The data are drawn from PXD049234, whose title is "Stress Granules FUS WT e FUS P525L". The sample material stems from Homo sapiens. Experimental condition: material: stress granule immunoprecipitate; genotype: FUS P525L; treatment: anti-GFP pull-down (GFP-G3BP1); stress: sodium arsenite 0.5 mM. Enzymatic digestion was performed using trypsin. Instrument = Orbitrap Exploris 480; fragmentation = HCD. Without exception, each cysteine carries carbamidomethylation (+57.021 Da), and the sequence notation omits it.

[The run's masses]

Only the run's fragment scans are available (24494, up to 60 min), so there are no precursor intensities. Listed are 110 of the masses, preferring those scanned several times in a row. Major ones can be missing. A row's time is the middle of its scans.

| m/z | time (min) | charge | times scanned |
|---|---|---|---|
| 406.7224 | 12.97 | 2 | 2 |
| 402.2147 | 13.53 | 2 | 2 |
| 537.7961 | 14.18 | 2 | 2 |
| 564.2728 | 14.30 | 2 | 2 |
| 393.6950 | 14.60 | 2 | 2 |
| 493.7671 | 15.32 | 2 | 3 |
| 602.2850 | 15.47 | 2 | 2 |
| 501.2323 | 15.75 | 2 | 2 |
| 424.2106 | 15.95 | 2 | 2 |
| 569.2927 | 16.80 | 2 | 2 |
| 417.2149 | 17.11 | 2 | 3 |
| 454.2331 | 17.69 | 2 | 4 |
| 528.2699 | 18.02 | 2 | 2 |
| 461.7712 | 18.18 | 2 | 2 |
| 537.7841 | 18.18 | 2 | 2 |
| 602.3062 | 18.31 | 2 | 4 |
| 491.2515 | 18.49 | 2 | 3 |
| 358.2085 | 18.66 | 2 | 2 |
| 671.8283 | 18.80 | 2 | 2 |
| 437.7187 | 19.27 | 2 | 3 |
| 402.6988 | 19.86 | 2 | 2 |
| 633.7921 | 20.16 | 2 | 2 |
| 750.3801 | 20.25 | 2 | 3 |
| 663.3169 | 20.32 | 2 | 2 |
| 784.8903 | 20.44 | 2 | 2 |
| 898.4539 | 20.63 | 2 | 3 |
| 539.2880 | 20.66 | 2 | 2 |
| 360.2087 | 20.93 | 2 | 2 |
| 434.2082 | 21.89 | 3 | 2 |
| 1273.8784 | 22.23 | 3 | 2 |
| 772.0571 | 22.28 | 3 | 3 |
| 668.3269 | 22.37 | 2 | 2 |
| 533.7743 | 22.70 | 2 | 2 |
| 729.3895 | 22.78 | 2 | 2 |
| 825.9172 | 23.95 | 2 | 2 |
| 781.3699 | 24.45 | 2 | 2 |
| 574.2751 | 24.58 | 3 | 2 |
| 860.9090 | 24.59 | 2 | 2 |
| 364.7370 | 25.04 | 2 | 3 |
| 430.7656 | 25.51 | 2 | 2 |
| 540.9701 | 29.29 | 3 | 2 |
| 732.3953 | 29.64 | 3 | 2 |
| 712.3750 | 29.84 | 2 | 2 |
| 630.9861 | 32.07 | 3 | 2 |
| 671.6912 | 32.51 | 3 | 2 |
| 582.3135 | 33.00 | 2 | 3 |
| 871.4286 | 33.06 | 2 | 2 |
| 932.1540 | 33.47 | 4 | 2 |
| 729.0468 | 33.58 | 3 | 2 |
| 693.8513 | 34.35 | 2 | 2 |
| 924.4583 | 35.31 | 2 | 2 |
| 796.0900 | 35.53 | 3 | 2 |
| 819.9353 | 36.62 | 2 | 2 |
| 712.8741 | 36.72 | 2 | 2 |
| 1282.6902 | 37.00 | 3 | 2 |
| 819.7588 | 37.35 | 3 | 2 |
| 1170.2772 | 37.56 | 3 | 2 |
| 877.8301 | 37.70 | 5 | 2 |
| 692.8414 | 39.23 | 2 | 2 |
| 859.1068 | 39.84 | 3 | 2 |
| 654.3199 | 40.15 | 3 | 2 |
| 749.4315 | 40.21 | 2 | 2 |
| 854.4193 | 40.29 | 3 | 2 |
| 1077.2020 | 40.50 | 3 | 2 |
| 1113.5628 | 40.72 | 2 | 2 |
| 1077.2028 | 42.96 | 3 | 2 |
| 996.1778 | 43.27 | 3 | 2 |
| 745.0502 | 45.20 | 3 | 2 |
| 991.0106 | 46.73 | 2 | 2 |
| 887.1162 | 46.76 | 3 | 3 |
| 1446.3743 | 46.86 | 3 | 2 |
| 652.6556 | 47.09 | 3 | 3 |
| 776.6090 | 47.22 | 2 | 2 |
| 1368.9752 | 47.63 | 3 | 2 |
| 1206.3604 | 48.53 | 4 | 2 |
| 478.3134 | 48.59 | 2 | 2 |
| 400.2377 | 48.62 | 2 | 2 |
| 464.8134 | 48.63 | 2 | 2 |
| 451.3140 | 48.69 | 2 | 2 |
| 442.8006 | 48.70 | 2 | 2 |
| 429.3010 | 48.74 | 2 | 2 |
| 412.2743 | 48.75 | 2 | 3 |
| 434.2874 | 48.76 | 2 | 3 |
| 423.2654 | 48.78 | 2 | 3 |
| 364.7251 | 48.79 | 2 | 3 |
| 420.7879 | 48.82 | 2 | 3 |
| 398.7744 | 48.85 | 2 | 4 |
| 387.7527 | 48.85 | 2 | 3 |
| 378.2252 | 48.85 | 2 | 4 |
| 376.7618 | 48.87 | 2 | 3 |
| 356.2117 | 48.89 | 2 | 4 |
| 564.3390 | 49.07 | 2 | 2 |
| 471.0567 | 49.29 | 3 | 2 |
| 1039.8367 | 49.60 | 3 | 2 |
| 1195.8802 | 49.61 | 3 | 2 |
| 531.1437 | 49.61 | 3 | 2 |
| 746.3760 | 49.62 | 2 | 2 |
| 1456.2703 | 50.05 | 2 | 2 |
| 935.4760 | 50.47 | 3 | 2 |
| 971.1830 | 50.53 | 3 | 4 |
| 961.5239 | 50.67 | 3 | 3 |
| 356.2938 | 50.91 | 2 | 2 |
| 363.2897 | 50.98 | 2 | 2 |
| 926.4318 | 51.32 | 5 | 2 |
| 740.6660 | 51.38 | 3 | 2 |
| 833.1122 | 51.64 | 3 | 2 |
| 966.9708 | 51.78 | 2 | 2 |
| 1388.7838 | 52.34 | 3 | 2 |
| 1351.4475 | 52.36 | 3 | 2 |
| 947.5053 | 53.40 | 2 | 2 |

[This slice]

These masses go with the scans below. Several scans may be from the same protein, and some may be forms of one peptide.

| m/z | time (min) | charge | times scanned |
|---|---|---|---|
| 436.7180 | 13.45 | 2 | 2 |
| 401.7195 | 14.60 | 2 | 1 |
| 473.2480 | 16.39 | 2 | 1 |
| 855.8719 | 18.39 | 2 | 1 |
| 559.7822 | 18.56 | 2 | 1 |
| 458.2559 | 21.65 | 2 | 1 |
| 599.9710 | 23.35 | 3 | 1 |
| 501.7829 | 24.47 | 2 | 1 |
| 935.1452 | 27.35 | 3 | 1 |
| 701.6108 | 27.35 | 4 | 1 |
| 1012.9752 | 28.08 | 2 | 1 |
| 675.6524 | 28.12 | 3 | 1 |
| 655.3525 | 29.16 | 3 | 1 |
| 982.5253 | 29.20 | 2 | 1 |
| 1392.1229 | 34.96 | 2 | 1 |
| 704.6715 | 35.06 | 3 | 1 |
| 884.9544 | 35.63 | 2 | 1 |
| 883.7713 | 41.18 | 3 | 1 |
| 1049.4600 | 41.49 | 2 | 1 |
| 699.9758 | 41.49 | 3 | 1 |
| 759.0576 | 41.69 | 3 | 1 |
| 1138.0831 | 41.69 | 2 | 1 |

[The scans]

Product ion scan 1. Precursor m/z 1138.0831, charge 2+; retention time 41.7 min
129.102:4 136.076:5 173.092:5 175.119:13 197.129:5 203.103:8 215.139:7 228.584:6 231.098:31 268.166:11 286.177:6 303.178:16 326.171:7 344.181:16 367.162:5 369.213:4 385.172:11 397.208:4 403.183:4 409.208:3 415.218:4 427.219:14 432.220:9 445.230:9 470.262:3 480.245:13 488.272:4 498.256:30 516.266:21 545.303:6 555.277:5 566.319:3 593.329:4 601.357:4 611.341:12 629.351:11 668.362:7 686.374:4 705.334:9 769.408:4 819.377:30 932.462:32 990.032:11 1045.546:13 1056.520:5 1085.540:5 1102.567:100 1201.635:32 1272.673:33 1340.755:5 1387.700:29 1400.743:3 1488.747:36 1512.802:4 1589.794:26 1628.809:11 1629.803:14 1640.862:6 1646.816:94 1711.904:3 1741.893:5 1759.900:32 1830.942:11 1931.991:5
Matched peaks:
175.119 → y1
303.178 → y2
432.220 → y3
545.303 → y4
705.334 → y5
819.377 → y6
932.462 → y7
1045.546 → y8
1102.567 → y9
1201.635 → y10
1272.673 → y11
1387.700 → y12
1488.747 → y13
1589.794 → y14
1646.816 → y15
1759.900 → y16
1830.942 → y17
1931.991 → y18
231.098 → b2
344.181 → b3
445.230 → b4
516.266 → b5
629.351 → b6
686.374 → b7
1085.540 → y9-17
1628.809 → y15-18
1629.803 → y15-17
1741.893 → y16-18
326.171 → b3-18
427.219 → b4-18
498.256 → b5-18
611.341 → b6-18
668.362 → b7-18
769.408 → b8-18
1056.520 → b11-18
203.103 → a2
488.272 → a5
601.357 → a6
173.092 → internal TA
197.129 → internal LT-18
215.139 → internal LT
268.166 → internal LTA-18
286.177 → internal LTA
415.218 → internal ELTA
Ranked matches: {"TELTALGTTDAVGLLNCLEQR": "99%"}
From: A-kinase anchor protein 9 (AKAP9, Q99996)

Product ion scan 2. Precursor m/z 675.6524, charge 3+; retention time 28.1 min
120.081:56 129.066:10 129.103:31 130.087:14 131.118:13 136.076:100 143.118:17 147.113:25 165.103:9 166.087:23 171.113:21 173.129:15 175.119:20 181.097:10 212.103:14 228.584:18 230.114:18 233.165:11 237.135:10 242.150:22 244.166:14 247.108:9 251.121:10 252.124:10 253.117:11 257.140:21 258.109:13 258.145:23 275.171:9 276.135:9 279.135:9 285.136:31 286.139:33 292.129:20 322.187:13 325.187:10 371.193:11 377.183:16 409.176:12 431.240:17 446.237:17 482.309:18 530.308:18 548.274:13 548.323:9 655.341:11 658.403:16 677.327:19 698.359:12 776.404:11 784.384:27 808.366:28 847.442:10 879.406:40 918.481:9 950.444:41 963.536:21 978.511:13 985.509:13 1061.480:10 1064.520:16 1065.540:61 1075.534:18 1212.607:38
Matched peaks:
147.113 → y1
275.171 → y2
677.327 → y5
808.366 → y6
879.406 → y7
950.444 → y8
242.150 → b2
371.193 → b3
655.341 → b6
784.384 → b7
129.103 → y1-18
130.087 → y1-17
258.145 → y2-17
1061.480 → y9-17
286.139 → internal GVE
136.076 → imm(Y)
Ranked matches: {"IQEQGVEYQAAMECLQK": "99%"}
From: A-kinase anchor protein 9 (AKAP9, Q99996)

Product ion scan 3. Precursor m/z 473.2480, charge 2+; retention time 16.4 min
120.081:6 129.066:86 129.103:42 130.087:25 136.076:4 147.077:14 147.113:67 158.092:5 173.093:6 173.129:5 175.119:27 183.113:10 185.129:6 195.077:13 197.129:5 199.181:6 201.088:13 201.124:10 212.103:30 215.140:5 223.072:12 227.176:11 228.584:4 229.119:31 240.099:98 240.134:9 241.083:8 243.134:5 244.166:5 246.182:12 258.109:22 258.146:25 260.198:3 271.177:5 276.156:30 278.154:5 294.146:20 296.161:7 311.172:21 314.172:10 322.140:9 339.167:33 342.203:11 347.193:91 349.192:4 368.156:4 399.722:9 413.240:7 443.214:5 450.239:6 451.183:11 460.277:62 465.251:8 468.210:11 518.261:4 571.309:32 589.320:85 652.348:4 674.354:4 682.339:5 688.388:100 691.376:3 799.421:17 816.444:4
Matched peaks:
147.113 → y1
276.156 → y2
347.193 → y3
460.277 → y4
589.320 → y5
688.388 → y6
816.444 → y7
258.109 → b2
129.103 → y1-18
130.087 → y1-17
258.146 → y2-18
571.309 → y5-18
799.421 → y7-17
399.722 → y7-18^2+
240.099 → b2-18
241.083 → b2-17
339.167 → b3-18
468.210 → b4-18
173.093 → internal AE-28
185.129 → internal IA
201.088 → internal AE
201.124 → internal VE-28
215.140 → internal EI-28
229.119 → internal VE
243.134 → internal EI
296.161 → internal EIA-18
314.172 → internal EIA
342.203 → internal VEI
413.240 → internal VEIA
443.214 → internal EIAE
Ranked matches: {"EQVEIAEK": "99%"}
From: A-kinase anchor protein 9 (AKAP9, Q99996)

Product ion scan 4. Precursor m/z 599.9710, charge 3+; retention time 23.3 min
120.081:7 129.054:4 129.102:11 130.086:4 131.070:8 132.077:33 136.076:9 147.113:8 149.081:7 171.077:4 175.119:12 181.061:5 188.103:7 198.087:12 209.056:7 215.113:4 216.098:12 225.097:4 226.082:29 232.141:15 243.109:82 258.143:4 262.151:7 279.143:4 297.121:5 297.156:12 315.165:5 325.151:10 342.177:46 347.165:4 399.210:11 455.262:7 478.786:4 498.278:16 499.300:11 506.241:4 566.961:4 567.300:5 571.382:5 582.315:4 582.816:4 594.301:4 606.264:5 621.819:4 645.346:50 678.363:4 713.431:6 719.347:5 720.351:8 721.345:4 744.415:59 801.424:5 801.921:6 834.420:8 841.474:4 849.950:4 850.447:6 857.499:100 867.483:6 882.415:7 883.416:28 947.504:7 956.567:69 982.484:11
Matched peaks:
147.113 → y1
506.241 → y4
834.420 → y7
947.504 → y8
621.819 → y11^2+
678.363 → y12^2+
243.109 → b2
129.102 → y1-18
130.086 → y1-17
258.143 → y2-18
225.097 → b2-18
226.082 → b2-17
297.121 → b3-17
215.113 → a2
594.301 → prec-17^3+
Ranked matches: {"QNAELTGHISQLTEEK": "90%"}
From: A-kinase anchor protein 9 (AKAP9, Q99996)

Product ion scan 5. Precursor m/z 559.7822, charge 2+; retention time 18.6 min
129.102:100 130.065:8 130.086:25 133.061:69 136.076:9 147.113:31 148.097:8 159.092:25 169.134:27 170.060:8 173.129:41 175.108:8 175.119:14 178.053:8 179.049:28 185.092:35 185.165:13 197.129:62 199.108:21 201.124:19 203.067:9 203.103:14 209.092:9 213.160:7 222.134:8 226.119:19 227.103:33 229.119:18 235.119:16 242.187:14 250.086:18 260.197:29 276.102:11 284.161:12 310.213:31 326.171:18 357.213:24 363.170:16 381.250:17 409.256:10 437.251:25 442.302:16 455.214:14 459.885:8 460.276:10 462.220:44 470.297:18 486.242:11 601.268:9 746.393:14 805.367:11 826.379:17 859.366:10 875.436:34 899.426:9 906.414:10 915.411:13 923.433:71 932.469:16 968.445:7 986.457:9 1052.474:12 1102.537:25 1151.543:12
Matched peaks:
147.113 → y1
260.197 → y2
746.393 → y6
875.436 → y7
859.366 → b7
129.102 → y1-18
130.086 → y1-17
242.187 → y2-18
357.213 → y3-18
226.119 → b2-18
227.103 → b2-17
Ranked matches: {"DKEELEDLK": "99%"}
From: A-kinase anchor protein 9 (AKAP9, Q99996)
Probable co-eluting peptide: TTVPEVEPPQDSHSR, charge 3, m/z 560.27; its peaks: y1 175.119, b2 203.103, y4 486.242, y5 601.268, y7 826.379, y8 923.433, y9 1052.474, y10 1151.543

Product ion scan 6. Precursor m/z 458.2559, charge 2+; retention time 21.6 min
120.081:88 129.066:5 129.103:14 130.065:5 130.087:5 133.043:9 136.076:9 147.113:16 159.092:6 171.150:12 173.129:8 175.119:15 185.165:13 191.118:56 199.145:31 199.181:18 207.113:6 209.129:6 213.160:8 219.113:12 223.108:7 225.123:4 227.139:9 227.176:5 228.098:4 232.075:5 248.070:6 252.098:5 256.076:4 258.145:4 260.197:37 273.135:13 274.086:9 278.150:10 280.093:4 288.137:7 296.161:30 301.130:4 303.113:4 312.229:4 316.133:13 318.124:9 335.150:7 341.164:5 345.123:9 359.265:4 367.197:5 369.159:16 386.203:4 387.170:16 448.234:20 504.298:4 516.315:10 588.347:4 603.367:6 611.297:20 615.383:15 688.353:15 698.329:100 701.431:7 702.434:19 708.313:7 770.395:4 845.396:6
Matched peaks:
147.113 → y1
516.315 → y4
615.383 → y5
301.130 → b2
129.103 → y1-18
130.087 → y1-17
258.145 → y2-17
386.203 → y3-17
273.135 → a2
159.092 → imm(W)
Ranked matches: {"NWVLQQK": "90%"}
From: A-kinase anchor protein 9 (AKAP9, Q99996)

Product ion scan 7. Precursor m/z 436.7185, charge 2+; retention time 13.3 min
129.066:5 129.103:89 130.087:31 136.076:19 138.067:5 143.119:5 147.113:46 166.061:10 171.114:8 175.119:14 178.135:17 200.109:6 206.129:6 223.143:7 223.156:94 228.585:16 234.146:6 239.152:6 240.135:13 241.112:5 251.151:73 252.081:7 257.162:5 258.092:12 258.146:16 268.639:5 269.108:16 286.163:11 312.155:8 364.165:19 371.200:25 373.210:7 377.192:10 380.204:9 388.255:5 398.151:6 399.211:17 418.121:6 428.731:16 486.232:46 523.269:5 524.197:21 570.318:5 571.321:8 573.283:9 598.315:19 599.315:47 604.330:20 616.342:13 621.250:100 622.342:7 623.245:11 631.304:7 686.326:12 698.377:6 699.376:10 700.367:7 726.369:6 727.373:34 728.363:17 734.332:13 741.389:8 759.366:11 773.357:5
Matched peaks:
147.113 → y1
234.146 → y2
604.330 → y5
741.389 → y6
371.200 → y6^2+
269.108 → b2
398.151 → b3
129.103 → y1-18
130.087 → y1-17
241.112 → a2
Ranked matches: {"MHELQSK": "90%"}
From: A-kinase anchor protein 9 (AKAP9, Q99996)
Probable co-eluting peptide: KQNDLQK, charge 2, m/z 437.24; its peaks: b2 257.162, y3 388.255, b4 486.232, b5 599.315, b6 727.373

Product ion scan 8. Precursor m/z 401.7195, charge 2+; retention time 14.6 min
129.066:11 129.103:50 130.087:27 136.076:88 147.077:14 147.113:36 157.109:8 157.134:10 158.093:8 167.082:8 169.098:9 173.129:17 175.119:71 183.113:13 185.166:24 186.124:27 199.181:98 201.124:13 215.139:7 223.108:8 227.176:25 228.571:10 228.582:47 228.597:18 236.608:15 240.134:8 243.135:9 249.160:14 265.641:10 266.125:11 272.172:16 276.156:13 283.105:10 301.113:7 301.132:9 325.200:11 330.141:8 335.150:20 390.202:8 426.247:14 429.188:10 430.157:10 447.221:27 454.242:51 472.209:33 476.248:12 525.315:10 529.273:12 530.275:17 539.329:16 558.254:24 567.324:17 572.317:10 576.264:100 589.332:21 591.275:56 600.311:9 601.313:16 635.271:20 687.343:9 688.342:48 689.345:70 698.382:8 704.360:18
Matched peaks:
147.113 → y1
276.156 → y2
390.202 → y3
447.221 → y4
576.264 → y5
689.345 → y6
227.176 → b2
129.103 → y1-18
130.087 → y1-17
558.254 → y5-18
199.181 → a2
283.105 → internal EGN-18
301.113 → internal EGN
430.157 → internal EGNE
Ranked matches: {"LLEGNEK": "99%"}
From: A-kinase anchor protein 9 (AKAP9, Q99996)

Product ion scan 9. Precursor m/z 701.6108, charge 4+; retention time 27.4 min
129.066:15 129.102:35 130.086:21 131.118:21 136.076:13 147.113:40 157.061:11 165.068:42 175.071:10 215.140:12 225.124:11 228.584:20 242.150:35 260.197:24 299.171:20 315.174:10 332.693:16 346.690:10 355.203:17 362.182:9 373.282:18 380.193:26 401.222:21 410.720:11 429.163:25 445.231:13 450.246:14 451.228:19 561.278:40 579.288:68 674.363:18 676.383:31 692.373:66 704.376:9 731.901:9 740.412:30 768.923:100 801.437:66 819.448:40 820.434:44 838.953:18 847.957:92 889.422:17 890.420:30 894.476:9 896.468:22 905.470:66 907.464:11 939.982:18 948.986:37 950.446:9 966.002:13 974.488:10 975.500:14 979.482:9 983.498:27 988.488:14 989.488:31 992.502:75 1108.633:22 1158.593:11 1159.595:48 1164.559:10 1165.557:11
Matched peaks:
147.113 → y1
260.197 → y2
373.282 → y3
704.376 → y6
801.437 → y7
401.222 → y7^2+
1108.633 → y10
676.383 → y12^2+
740.412 → y13^2+
768.923 → y14^2+
819.448 → y15^2+
847.957 → y16^2+
905.470 → y17^2+
948.986 → y18^2+
992.502 → y19^2+
380.193 → b3
451.228 → b4
579.288 → b5
692.373 → b6
346.690 → b6^2+
820.434 → b7
410.720 → b7^2+
907.464 → b8
129.102 → y1-18
130.086 → y1-17
731.901 → y13-17^2+
838.953 → y16-18^2+
896.468 → y17-18^2+
939.982 → y18-18^2+
983.498 → y19-18^2+
225.124 → b2-18
362.182 → b3-18
561.278 → b5-18
674.363 → b6-18
445.231 → b8-18^2+
215.140 → a2
157.061 → internal SS-18
175.071 → internal SS
242.150 → internal QL
429.163 → internal PSED
450.246 → internal LHAQ
Ranked matches: {"ELHAQLQSSDGTGQSRPPLPSEDLLK": "99%"}
From: A-kinase anchor protein 9 (AKAP9, Q99996)

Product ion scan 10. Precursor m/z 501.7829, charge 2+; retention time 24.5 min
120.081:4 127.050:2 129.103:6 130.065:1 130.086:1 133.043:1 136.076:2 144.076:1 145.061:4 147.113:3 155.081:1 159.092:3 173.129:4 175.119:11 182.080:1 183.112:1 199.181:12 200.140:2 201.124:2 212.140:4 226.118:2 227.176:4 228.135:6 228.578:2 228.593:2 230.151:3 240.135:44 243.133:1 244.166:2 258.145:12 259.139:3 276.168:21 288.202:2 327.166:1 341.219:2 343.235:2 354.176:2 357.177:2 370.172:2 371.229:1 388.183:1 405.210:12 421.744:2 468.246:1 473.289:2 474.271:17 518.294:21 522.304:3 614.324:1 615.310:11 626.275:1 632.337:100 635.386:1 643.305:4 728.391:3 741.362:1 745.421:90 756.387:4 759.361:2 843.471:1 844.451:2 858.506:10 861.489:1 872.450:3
Matched peaks:
175.119 → y1
276.168 → y2
405.210 → y3
518.294 → y4
632.337 → y5
745.421 → y6
858.506 → y7
145.061 → b2
258.145 → b3
371.229 → b4
259.139 → y2-17
388.183 → y3-17
614.324 → y5-18
615.310 → y5-17
728.391 → y6-17
127.050 → b2-18
240.135 → b3-18
468.246 → b5-17
230.151 → a3
343.235 → a4
173.129 → internal SI-28
183.112 → internal SI-18
199.181 → internal II-28
200.140 → internal IN-28
201.124 → internal SI
227.176 → internal II
228.135 → internal IN
243.133 → internal LE
341.219 → internal IIN
357.177 → internal NLE
Ranked matches: {"GSIINLETR": "99%"}
From: A-kinase anchor protein 9 (AKAP9, Q99996)

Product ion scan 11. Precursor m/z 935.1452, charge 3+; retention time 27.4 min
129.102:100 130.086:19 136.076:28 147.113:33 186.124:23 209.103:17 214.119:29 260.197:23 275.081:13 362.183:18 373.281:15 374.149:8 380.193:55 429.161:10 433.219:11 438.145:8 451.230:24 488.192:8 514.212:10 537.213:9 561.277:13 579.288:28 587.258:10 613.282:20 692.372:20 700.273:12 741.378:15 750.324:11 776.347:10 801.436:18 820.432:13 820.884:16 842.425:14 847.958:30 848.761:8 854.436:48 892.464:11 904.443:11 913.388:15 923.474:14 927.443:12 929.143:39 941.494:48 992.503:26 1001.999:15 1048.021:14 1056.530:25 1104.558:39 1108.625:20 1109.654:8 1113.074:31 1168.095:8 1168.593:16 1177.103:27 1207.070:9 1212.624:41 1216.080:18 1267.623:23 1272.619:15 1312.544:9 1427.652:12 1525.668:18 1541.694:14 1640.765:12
Same neutral mass as scan 9, at another charge and at about the same time. The peaks in common include that scan's b7, y1, y2, y3, y7, y10, y16^2+ and y19^2+.
Matched peaks:
147.113 → y1
260.197 → y2
373.281 → y3
801.436 → y7
1108.625 → y10
847.958 → y16^2+
992.503 → y19^2+
1056.530 → y20^2+
1113.074 → y21^2+
1177.103 → y22^2+
1212.624 → y23^2+
854.436 → y24^3+
380.193 → b3
451.230 → b4
579.288 → b5
692.372 → b6
820.432 → b7
1001.999 → b19^2+
1216.080 → b23^2+
1272.619 → b24^2+
129.102 → y1-18
130.086 → y1-17
1048.021 → y20-17^2+
1104.558 → y21-17^2+
1168.095 → y22-18^2+
1168.593 → y22-17^2+
362.183 → b3-18
433.219 → b4-18
561.277 → b5-18
1207.070 → b23-18^2+
929.143 → prec-18^3+
209.103 → internal HA
429.161 → internal PSED
Ranked matches: {"ELHAQLQSSDGTGQSRPPLPSEDLLK": "90%"}
From: A-kinase anchor protein 9 (AKAP9, Q99996)

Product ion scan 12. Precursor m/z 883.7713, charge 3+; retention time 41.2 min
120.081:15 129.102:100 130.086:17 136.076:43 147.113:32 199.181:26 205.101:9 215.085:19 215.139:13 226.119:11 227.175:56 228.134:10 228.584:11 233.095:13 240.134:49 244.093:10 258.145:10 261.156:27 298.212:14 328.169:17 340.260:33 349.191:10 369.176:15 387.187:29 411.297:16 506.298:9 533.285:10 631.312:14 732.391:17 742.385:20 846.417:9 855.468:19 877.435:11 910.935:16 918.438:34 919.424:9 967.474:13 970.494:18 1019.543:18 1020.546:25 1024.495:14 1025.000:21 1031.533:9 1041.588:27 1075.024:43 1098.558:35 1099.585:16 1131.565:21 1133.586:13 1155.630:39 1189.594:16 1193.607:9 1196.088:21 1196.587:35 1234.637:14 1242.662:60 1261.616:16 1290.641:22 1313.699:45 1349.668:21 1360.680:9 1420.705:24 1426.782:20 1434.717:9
Matched peaks:
147.113 → y1
261.156 → y2
1434.717 → y11
846.417 → y13^2+
910.935 → y14^2+
967.474 → y15^2+
1024.495 → y16^2+
1075.024 → y17^2+
1131.565 → y18^2+
1196.088 → y19^2+
258.145 → b2
387.187 → b3
129.102 → y1-18
130.086 → y1-17
240.134 → b2-18
369.176 → b3-18
1196.587 → b10-18
877.435 → prec-18^3+
120.081 → imm(F)
1025.000 → y16^2+ isotope
Ranked matches: {"EKEITNLEEQLEQFREELENK isolated at M+1": "99%"}
From: A-kinase anchor protein 9 (AKAP9, Q99996)

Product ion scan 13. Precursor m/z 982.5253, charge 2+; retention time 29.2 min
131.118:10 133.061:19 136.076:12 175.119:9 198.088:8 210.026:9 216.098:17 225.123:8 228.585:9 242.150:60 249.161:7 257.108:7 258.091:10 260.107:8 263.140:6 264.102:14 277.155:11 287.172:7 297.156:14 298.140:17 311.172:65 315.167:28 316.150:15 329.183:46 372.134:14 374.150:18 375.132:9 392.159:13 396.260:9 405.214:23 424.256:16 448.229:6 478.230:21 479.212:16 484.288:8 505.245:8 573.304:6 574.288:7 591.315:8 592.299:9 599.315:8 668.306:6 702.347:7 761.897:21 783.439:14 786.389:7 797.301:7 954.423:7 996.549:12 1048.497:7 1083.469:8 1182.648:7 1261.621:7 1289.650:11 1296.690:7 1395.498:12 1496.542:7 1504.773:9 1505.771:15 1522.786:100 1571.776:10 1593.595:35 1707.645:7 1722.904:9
Matched peaks:
484.288 → y4
599.315 → y5
783.439 → y7
996.549 → y9
1182.648 → y11
1296.690 → y12
1522.786 → y14
761.897 → y14^2+
1722.904 → y16
242.150 → b2
329.183 → b3
1504.773 → y14-18
1505.771 → y14-17
225.123 → b2-17
311.172 → b3-18
424.256 → b4-18
198.088 → internal QS-18
216.098 → internal QS
Ranked matches: {"IQSIPENSVNVAIDHLSK": "99%"}
From: A-kinase anchor protein 9 (AKAP9, Q99996)

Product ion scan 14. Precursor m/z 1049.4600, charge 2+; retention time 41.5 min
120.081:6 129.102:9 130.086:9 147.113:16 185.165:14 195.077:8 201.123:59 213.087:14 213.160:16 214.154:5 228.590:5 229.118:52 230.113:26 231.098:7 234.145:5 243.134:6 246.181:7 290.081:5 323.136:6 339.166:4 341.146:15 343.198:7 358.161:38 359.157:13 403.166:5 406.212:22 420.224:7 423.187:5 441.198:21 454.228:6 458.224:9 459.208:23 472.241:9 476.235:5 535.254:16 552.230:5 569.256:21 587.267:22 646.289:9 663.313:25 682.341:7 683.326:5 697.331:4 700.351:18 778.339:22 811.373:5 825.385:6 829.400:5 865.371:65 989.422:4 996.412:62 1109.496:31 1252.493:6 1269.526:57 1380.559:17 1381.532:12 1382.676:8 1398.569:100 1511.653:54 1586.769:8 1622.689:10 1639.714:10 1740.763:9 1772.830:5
Matched peaks:
147.113 → y1
246.181 → y2
406.212 → y3
535.254 → y4
663.313 → y5
778.339 → y6
865.371 → y7
996.412 → y8
1109.496 → y9
1269.526 → y10
1398.569 → y11
1511.653 → y12
1639.714 → y13
1740.763 → y14
229.118 → b2
358.161 → b3
459.208 → b4
587.267 → b5
700.351 → b6
829.400 → b7
989.422 → b8
129.102 → y1-18
130.086 → y1-17
646.289 → y5-17
1252.493 → y10-17
1380.559 → y11-18
1381.532 → y11-17
1622.689 → y13-17
441.198 → b4-18
569.256 → b5-18
682.341 → b6-18
683.326 → b6-17
201.123 → a2
213.087 → internal ET-18
230.113 → internal TQ
231.098 → internal ET
243.134 → internal LE
290.081 → internal EC
341.146 → internal ETQ-18
343.198 → internal TQI
359.157 → internal ETQ
403.166 → internal IEC
472.241 → internal LETQ
Ranked matches: {"DLETQIECLMSDQECVK": "99%"}
From: A-kinase anchor protein 9 (AKAP9, Q99996)

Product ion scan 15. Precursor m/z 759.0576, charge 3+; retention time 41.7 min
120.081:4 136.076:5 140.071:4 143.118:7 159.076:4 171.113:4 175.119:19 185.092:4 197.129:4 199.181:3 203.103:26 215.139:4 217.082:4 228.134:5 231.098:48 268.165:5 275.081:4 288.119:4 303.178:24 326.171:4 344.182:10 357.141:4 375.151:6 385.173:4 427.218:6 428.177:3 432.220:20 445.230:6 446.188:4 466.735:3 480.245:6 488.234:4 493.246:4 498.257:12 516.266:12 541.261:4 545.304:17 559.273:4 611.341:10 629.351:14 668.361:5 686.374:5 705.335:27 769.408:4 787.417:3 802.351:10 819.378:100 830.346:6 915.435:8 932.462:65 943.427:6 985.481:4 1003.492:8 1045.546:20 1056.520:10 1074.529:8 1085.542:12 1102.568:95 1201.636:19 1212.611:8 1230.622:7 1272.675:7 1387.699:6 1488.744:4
Same neutral mass as scan 1, in a different charge state and at about the same time. The peaks in common include scan 1's y6, y7, y8, y9, y10, y11, y12 and y13.
Matched peaks:
175.119 → y1
303.178 → y2
432.220 → y3
545.304 → y4
705.335 → y5
819.378 → y6
932.462 → y7
466.735 → y7^2+
1045.546 → y8
1102.568 → y9
1201.636 → y10
1272.675 → y11
1387.699 → y12
1488.744 → y13
231.098 → b2
344.182 → b3
445.230 → b4
516.266 → b5
629.351 → b6
686.374 → b7
787.417 → b8
1003.492 → b10
1074.529 → b11
1230.622 → b13
802.351 → y6-17
915.435 → y7-17
1085.542 → y9-17
326.171 → b3-18
427.218 → b4-18
498.257 → b5-18
611.341 → b6-18
668.361 → b7-18
769.408 → b8-18
985.481 → b10-18
1056.520 → b11-18
1212.611 → b13-18
203.103 → a2
143.118 → internal LG-28
159.076 → internal GT
171.113 → internal LG
197.129 → internal LT-18
215.139 → internal LT
217.082 → internal TD
228.134 → internal LN
275.081 → internal NC
288.119 → internal TDA
375.151 → internal GTTD
Ranked matches: {"TELTALGTTDAVGLLNCLEQR": "99%"}
From: A-kinase anchor protein 9 (AKAP9, Q99996)

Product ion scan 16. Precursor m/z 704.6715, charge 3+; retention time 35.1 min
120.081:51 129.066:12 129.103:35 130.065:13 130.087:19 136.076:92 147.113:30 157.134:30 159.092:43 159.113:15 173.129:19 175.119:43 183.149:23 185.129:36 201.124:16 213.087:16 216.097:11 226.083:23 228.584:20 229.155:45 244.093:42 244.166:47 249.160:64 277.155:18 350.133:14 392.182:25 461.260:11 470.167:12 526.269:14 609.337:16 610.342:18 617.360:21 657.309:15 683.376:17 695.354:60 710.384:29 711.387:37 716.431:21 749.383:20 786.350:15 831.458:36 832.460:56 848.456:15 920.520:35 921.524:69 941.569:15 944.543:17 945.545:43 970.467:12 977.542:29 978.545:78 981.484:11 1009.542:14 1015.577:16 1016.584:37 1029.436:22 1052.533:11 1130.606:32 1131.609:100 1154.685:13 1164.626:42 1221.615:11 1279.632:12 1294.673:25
Matched peaks:
147.113 → y1
526.269 → y4
657.309 → y5
786.350 → y6
1029.436 → y8
185.129 → b2
683.376 → b6
129.103 → y1-18
130.087 → y1-17
157.134 → a2
120.081 → imm(F)
Ranked matches: {"LALEQQVETANEEMTFMK": "90%"}
From: A-kinase anchor protein 9 (AKAP9, Q99996)

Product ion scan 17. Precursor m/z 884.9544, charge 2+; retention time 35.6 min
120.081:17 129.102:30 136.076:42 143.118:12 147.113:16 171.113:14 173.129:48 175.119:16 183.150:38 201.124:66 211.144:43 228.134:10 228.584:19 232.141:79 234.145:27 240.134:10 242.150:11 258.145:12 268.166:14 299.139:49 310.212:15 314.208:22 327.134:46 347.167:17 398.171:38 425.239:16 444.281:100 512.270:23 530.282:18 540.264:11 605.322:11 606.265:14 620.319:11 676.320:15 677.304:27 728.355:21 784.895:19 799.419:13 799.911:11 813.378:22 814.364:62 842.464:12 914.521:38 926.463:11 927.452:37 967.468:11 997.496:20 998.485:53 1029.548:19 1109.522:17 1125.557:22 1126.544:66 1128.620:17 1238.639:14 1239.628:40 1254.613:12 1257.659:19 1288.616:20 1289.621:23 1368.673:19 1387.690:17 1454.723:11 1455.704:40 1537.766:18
Matched peaks:
175.119 → y1
232.141 → y2
347.167 → y3
606.265 → y5
677.304 → y6
814.364 → y7
927.452 → y8
998.485 → y9
1126.544 → y10
1239.628 → y11
620.319 → y11^2+
1368.673 → y12
1455.704 → y13
728.355 → y13^2+
784.895 → y14^2+
201.124 → b2
314.208 → b3
530.282 → b5
842.464 → b8
1537.766 → b14
1109.522 → y10-17
676.320 → y12-17^2+
512.270 → b5-18
173.129 → a2
242.150 → internal IQ
Ranked matches: {"SLLSEIQALHAQMN(deam)GR": "99%"}
From: A-kinase anchor protein 9 (AKAP9, Q99996)

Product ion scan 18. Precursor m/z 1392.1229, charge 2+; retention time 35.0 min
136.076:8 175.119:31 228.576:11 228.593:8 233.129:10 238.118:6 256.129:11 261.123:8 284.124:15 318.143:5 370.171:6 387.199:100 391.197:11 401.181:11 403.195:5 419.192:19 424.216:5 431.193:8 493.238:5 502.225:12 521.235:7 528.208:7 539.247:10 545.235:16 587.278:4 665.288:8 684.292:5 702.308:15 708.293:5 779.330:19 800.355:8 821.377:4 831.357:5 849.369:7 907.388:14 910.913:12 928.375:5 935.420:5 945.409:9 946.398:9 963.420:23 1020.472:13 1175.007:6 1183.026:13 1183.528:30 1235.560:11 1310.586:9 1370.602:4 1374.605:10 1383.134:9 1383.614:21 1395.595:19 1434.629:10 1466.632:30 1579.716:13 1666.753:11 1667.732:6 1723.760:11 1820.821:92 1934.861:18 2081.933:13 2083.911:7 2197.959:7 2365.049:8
Matched peaks:
175.119 → y1
387.199 → y3
502.225 → y4
665.288 → y5
779.330 → y6
907.388 → y7
1020.472 → y8
1235.560 → y10
1395.595 → y11
1466.632 → y12
1579.716 → y13
1666.753 → y14
1723.760 → y15
1820.821 → y16
910.913 → y16^2+
1934.861 → y17
2081.933 → y18
2365.049 → y21
1183.026 → y21^2+
1310.586 → y24^2+
261.123 → b2
318.143 → b3
419.192 → b4
587.278 → b6
702.308 → b7
849.369 → b8
963.420 → b9
370.171 → y3-17
401.181 → b4-18
684.292 → b7-18
945.409 → b9-18
946.398 → b9-17
233.129 → a2
391.197 → a4
821.377 → a8
935.420 → a9
1383.614 → prec-17^2+
238.118 → internal PGT-18
256.129 → internal PGT
284.124 → internal PAD
424.216 → internal PGTPA
431.193 → internal PADF
539.247 → internal PGTPAD
545.235 → internal PADFN
136.076 → imm(Y)
1183.528 → y21^2+ isotope
Ranked matches: {"YPGTPADFNPGSLACSQLQNYDPDR": "99%"}
From: A-kinase anchor protein 9 (AKAP9, Q99996)

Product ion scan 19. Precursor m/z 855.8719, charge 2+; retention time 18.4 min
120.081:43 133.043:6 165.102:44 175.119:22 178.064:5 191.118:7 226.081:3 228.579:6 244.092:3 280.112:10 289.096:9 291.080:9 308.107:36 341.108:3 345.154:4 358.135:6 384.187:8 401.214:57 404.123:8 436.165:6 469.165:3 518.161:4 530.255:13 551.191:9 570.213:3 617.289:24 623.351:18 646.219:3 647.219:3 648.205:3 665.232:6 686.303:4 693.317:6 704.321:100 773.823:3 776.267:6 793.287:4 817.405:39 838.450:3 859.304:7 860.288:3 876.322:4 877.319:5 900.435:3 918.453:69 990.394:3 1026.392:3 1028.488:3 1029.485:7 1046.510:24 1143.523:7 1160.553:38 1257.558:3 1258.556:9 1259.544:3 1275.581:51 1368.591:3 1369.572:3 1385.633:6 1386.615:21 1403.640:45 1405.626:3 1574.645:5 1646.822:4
Matched peaks:
175.119 → y1
401.214 → y3
530.255 → y4
617.289 → y5
704.321 → y6
817.405 → y7
918.453 → y8
1046.510 → y9
1160.553 → y10
1275.581 → y11
1403.640 → y12
308.107 → b2
436.165 → b3
551.191 → b4
665.232 → b5
793.287 → b6
384.187 → y3-17
686.303 → y6-18
900.435 → y8-18
1029.485 → y9-17
1143.523 → y10-17
1258.556 → y11-17
1385.633 → y12-18
1386.615 → y12-17
693.317 → y12-18^2+
773.823 → y13-17^2+
647.219 → b5-18
648.205 → b5-17
776.267 → b6-17
876.322 → b7-18
877.319 → b7-17
990.394 → b8-17
280.112 → a2
244.092 → internal QD
289.096 → internal CQ
358.135 → internal QDN
404.123 → internal CQD
120.081 → imm(F)
133.043 → imm(C(cam))
Ranked matches: {"FCQDNQTISSEPER": "99%"}
From: A-kinase anchor protein 9 (AKAP9, Q99996)

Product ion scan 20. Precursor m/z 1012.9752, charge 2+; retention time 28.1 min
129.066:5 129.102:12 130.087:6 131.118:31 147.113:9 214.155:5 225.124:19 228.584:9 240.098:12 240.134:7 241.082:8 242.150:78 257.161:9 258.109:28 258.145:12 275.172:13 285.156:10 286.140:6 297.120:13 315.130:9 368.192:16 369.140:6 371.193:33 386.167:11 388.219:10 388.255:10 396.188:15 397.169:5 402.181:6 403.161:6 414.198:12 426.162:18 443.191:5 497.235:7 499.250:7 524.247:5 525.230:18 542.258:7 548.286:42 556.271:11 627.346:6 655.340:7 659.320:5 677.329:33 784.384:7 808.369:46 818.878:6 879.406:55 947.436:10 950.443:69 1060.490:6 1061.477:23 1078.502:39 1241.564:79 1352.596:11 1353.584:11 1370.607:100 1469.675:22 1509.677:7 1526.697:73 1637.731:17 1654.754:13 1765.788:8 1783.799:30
Same neutral mass as scan 2, at another charge and at about the same time. Recurring here: scan 2's b6, b7, y1, y2, y5, y6, y7 and y8.
Matched peaks:
147.113 → y1
275.172 → y2
388.255 → y3
548.286 → y4
677.329 → y5
808.369 → y6
879.406 → y7
950.443 → y8
1078.502 → y9
1241.564 → y10
1370.607 → y11
1469.675 → y12
1526.697 → y13
1654.754 → y14
1783.799 → y15
242.150 → b2
371.193 → b3
499.250 → b4
556.271 → b5
655.340 → b6
784.384 → b7
129.102 → y1-18
130.087 → y1-17
257.161 → y2-18
258.145 → y2-17
659.320 → y5-18
1060.490 → y9-18
1061.477 → y9-17
1352.596 → y11-18
1353.584 → y11-17
1509.677 → y13-17
1637.731 → y14-17
818.878 → y14-18^2+
1765.788 → y15-18
225.124 → b2-17
214.155 → a2
627.346 → a6
240.098 → internal QE-18
258.109 → internal QE
285.156 → internal QGV
286.140 → internal GVE
297.120 → internal EQG-18
315.130 → internal EQG
386.167 → internal QEQ
402.181 → internal CLQ
403.161 → internal ECL
414.198 → internal EQGV
443.191 → internal QEQG
Ranked matches: {"IQEQGVEYQAAMECLQK": "99%"}
From: A-kinase anchor protein 9 (AKAP9, Q99996)

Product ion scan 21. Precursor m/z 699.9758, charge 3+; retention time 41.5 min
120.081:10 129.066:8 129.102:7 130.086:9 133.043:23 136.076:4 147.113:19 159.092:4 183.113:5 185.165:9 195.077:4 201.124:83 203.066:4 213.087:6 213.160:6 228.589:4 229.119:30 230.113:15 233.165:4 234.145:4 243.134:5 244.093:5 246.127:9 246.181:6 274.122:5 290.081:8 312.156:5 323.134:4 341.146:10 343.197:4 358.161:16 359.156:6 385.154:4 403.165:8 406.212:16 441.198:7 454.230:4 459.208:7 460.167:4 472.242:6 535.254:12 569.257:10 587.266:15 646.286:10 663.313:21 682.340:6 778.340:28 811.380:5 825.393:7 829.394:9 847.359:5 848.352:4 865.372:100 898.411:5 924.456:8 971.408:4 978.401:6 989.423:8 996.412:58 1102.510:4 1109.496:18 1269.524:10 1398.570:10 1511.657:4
Same neutral mass as scan 14, at another charge and at about the same time. Recurring here: scan 14's y5, y6, y7, y8, y9, y10, y11 and y12.
Matched peaks:
147.113 → y1
246.181 → y2
406.212 → y3
535.254 → y4
663.313 → y5
778.340 → y6
865.372 → y7
996.412 → y8
1109.496 → y9
1269.524 → y10
1398.570 → y11
1511.657 → y12
229.119 → b2
358.161 → b3
459.208 → b4
587.266 → b5
829.394 → b7
989.423 → b8
1102.510 → b9
129.102 → y1-18
130.086 → y1-17
646.286 → y5-17
847.359 → y7-18
848.352 → y7-17
978.401 → y8-18
441.198 → b4-18
569.257 → b5-18
682.340 → b6-18
811.380 → b7-18
971.408 → b8-18
201.124 → a2
203.066 → internal SD
230.113 → internal TQ
243.134 → internal LE
244.093 → internal DQ
246.127 → internal CL-28
274.122 → internal CL
290.081 → internal EC
341.146 → internal ETQ-18
343.197 → internal TQI
359.156 → internal ETQ
385.154 → internal IEC-18
403.165 → internal IEC
460.167 → internal SDQE
472.242 → internal LETQ
133.043 → imm(C(cam))
Ranked matches: {"DLETQIECLMSDQECVK": "99%"}
From: A-kinase anchor protein 9 (AKAP9, Q99996)

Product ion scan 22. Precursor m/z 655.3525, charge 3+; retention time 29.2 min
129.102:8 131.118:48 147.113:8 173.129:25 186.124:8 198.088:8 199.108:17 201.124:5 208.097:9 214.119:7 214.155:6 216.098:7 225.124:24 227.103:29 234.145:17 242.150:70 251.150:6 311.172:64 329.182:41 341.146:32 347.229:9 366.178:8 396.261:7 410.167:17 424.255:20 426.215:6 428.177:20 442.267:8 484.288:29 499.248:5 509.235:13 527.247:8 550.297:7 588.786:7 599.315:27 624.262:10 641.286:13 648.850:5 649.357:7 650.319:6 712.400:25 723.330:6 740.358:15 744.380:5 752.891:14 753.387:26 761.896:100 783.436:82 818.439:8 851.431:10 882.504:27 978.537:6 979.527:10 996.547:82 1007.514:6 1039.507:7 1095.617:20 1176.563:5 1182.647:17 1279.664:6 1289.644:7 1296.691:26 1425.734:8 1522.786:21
The same neutral mass as scan 13, in a different charge state and at about the same time. Shared peaks include that scan's y4, y5, y7, y9, y11, y12, y14 and y14^2+.
Matched peaks:
147.113 → y1
234.145 → y2
347.229 → y3
484.288 → y4
599.315 → y5
712.400 → y6
783.436 → y7
882.504 → y8
996.547 → y9
1095.617 → y10
1182.647 → y11
1296.691 → y12
648.850 → y12^2+
1425.734 → y13
1522.786 → y14
761.896 → y14^2+
818.439 → y15^2+
242.150 → b2
329.182 → b3
442.267 → b4
129.102 → y1-18
978.537 → y9-18
979.527 → y9-17
1279.664 → y12-17
752.891 → y14-18^2+
753.387 → y14-17^2+
225.124 → b2-17
311.172 → b3-18
424.255 → b4-18
851.431 → b8-18
214.155 → a2
173.129 → internal SI-28
186.124 → internal VN-28
198.088 → internal QS-18
199.108 → internal PE-28
201.124 → internal SI
214.119 → internal VN
216.098 → internal QS
227.103 → internal PE
251.150 → internal HL
341.146 → internal PEN
366.178 → internal IDH
428.177 → internal PENS
527.247 → internal PENSV
641.286 → internal PENSVN
649.357 → y12^2+ isotope
Ranked matches: {"IQSIPENSVNVAIDHLSK": "99%"}
From: A-kinase anchor protein 9 (AKAP9, Q99996)

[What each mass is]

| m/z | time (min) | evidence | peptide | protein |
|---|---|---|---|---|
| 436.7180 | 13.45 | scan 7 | MHELQSK | AKAP9 |
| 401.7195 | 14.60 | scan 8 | LLEGNEK | AKAP9 |
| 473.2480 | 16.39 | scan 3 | EQVEIAEK | AKAP9 |
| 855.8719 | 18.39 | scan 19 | FCQDNQTISSEPER | AKAP9 |
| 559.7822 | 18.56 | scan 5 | DKEELEDLK | AKAP9 |
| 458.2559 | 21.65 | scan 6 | NWVLQQK | AKAP9 |
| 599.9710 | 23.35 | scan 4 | QNAELTGHISQLTEEK | AKAP9 |
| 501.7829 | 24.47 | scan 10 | GSIINLETR | AKAP9 |
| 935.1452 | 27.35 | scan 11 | ELHAQLQSSDGTGQSRPPLPSEDLLK | AKAP9 |
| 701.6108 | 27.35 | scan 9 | ELHAQLQSSDGTGQSRPPLPSEDLLK | AKAP9 |
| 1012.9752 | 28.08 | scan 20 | IQEQGVEYQAAMECLQK | AKAP9 |
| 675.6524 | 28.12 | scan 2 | IQEQGVEYQAAMECLQK | AKAP9 |
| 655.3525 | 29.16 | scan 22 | IQSIPENSVNVAIDHLSK | AKAP9 |
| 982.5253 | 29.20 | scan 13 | IQSIPENSVNVAIDHLSK | AKAP9 |
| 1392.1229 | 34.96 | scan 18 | YPGTPADFNPGSLACSQLQNYDPDR | AKAP9 |
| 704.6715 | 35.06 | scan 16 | LALEQQVETANEEMTFMK | AKAP9 |
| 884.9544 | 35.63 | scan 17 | SLLSEIQALHAQMN(deam)GR | AKAP9 |
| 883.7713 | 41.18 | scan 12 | EKEITNLEEQLEQFREELENK isolated at M+1 | AKAP9 |
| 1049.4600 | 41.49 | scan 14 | DLETQIECLMSDQECVK | AKAP9 |
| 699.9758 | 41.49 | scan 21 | DLETQIECLMSDQECVK | AKAP9 |
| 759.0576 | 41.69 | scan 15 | TELTALGTTDAVGLLNCLEQR | AKAP9 |
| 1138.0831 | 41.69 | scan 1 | TELTALGTTDAVGLLNCLEQR | AKAP9 |

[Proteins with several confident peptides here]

- Scans 1, 2, 3, 4, 5, 6, 7, 8, 9, 10, 11, 12, 13, 14, 15, 16, 17, 18, 19, 20, 21 and 22: 17 peptides of A-kinase anchor protein 9 (AKAP9, Q99996). These scans cover residues 2202-2222, 2326-2342, 2396-2413, 2443-2460, 2492-2500, 2570-2583, 2627-2634, 2649-2655, 3047-3084, 3089-3104, 3238-3246, 3321-3346, 3405-3411, 3479-3485, 3591-3606 and 3850-3874 of its 3907 residues.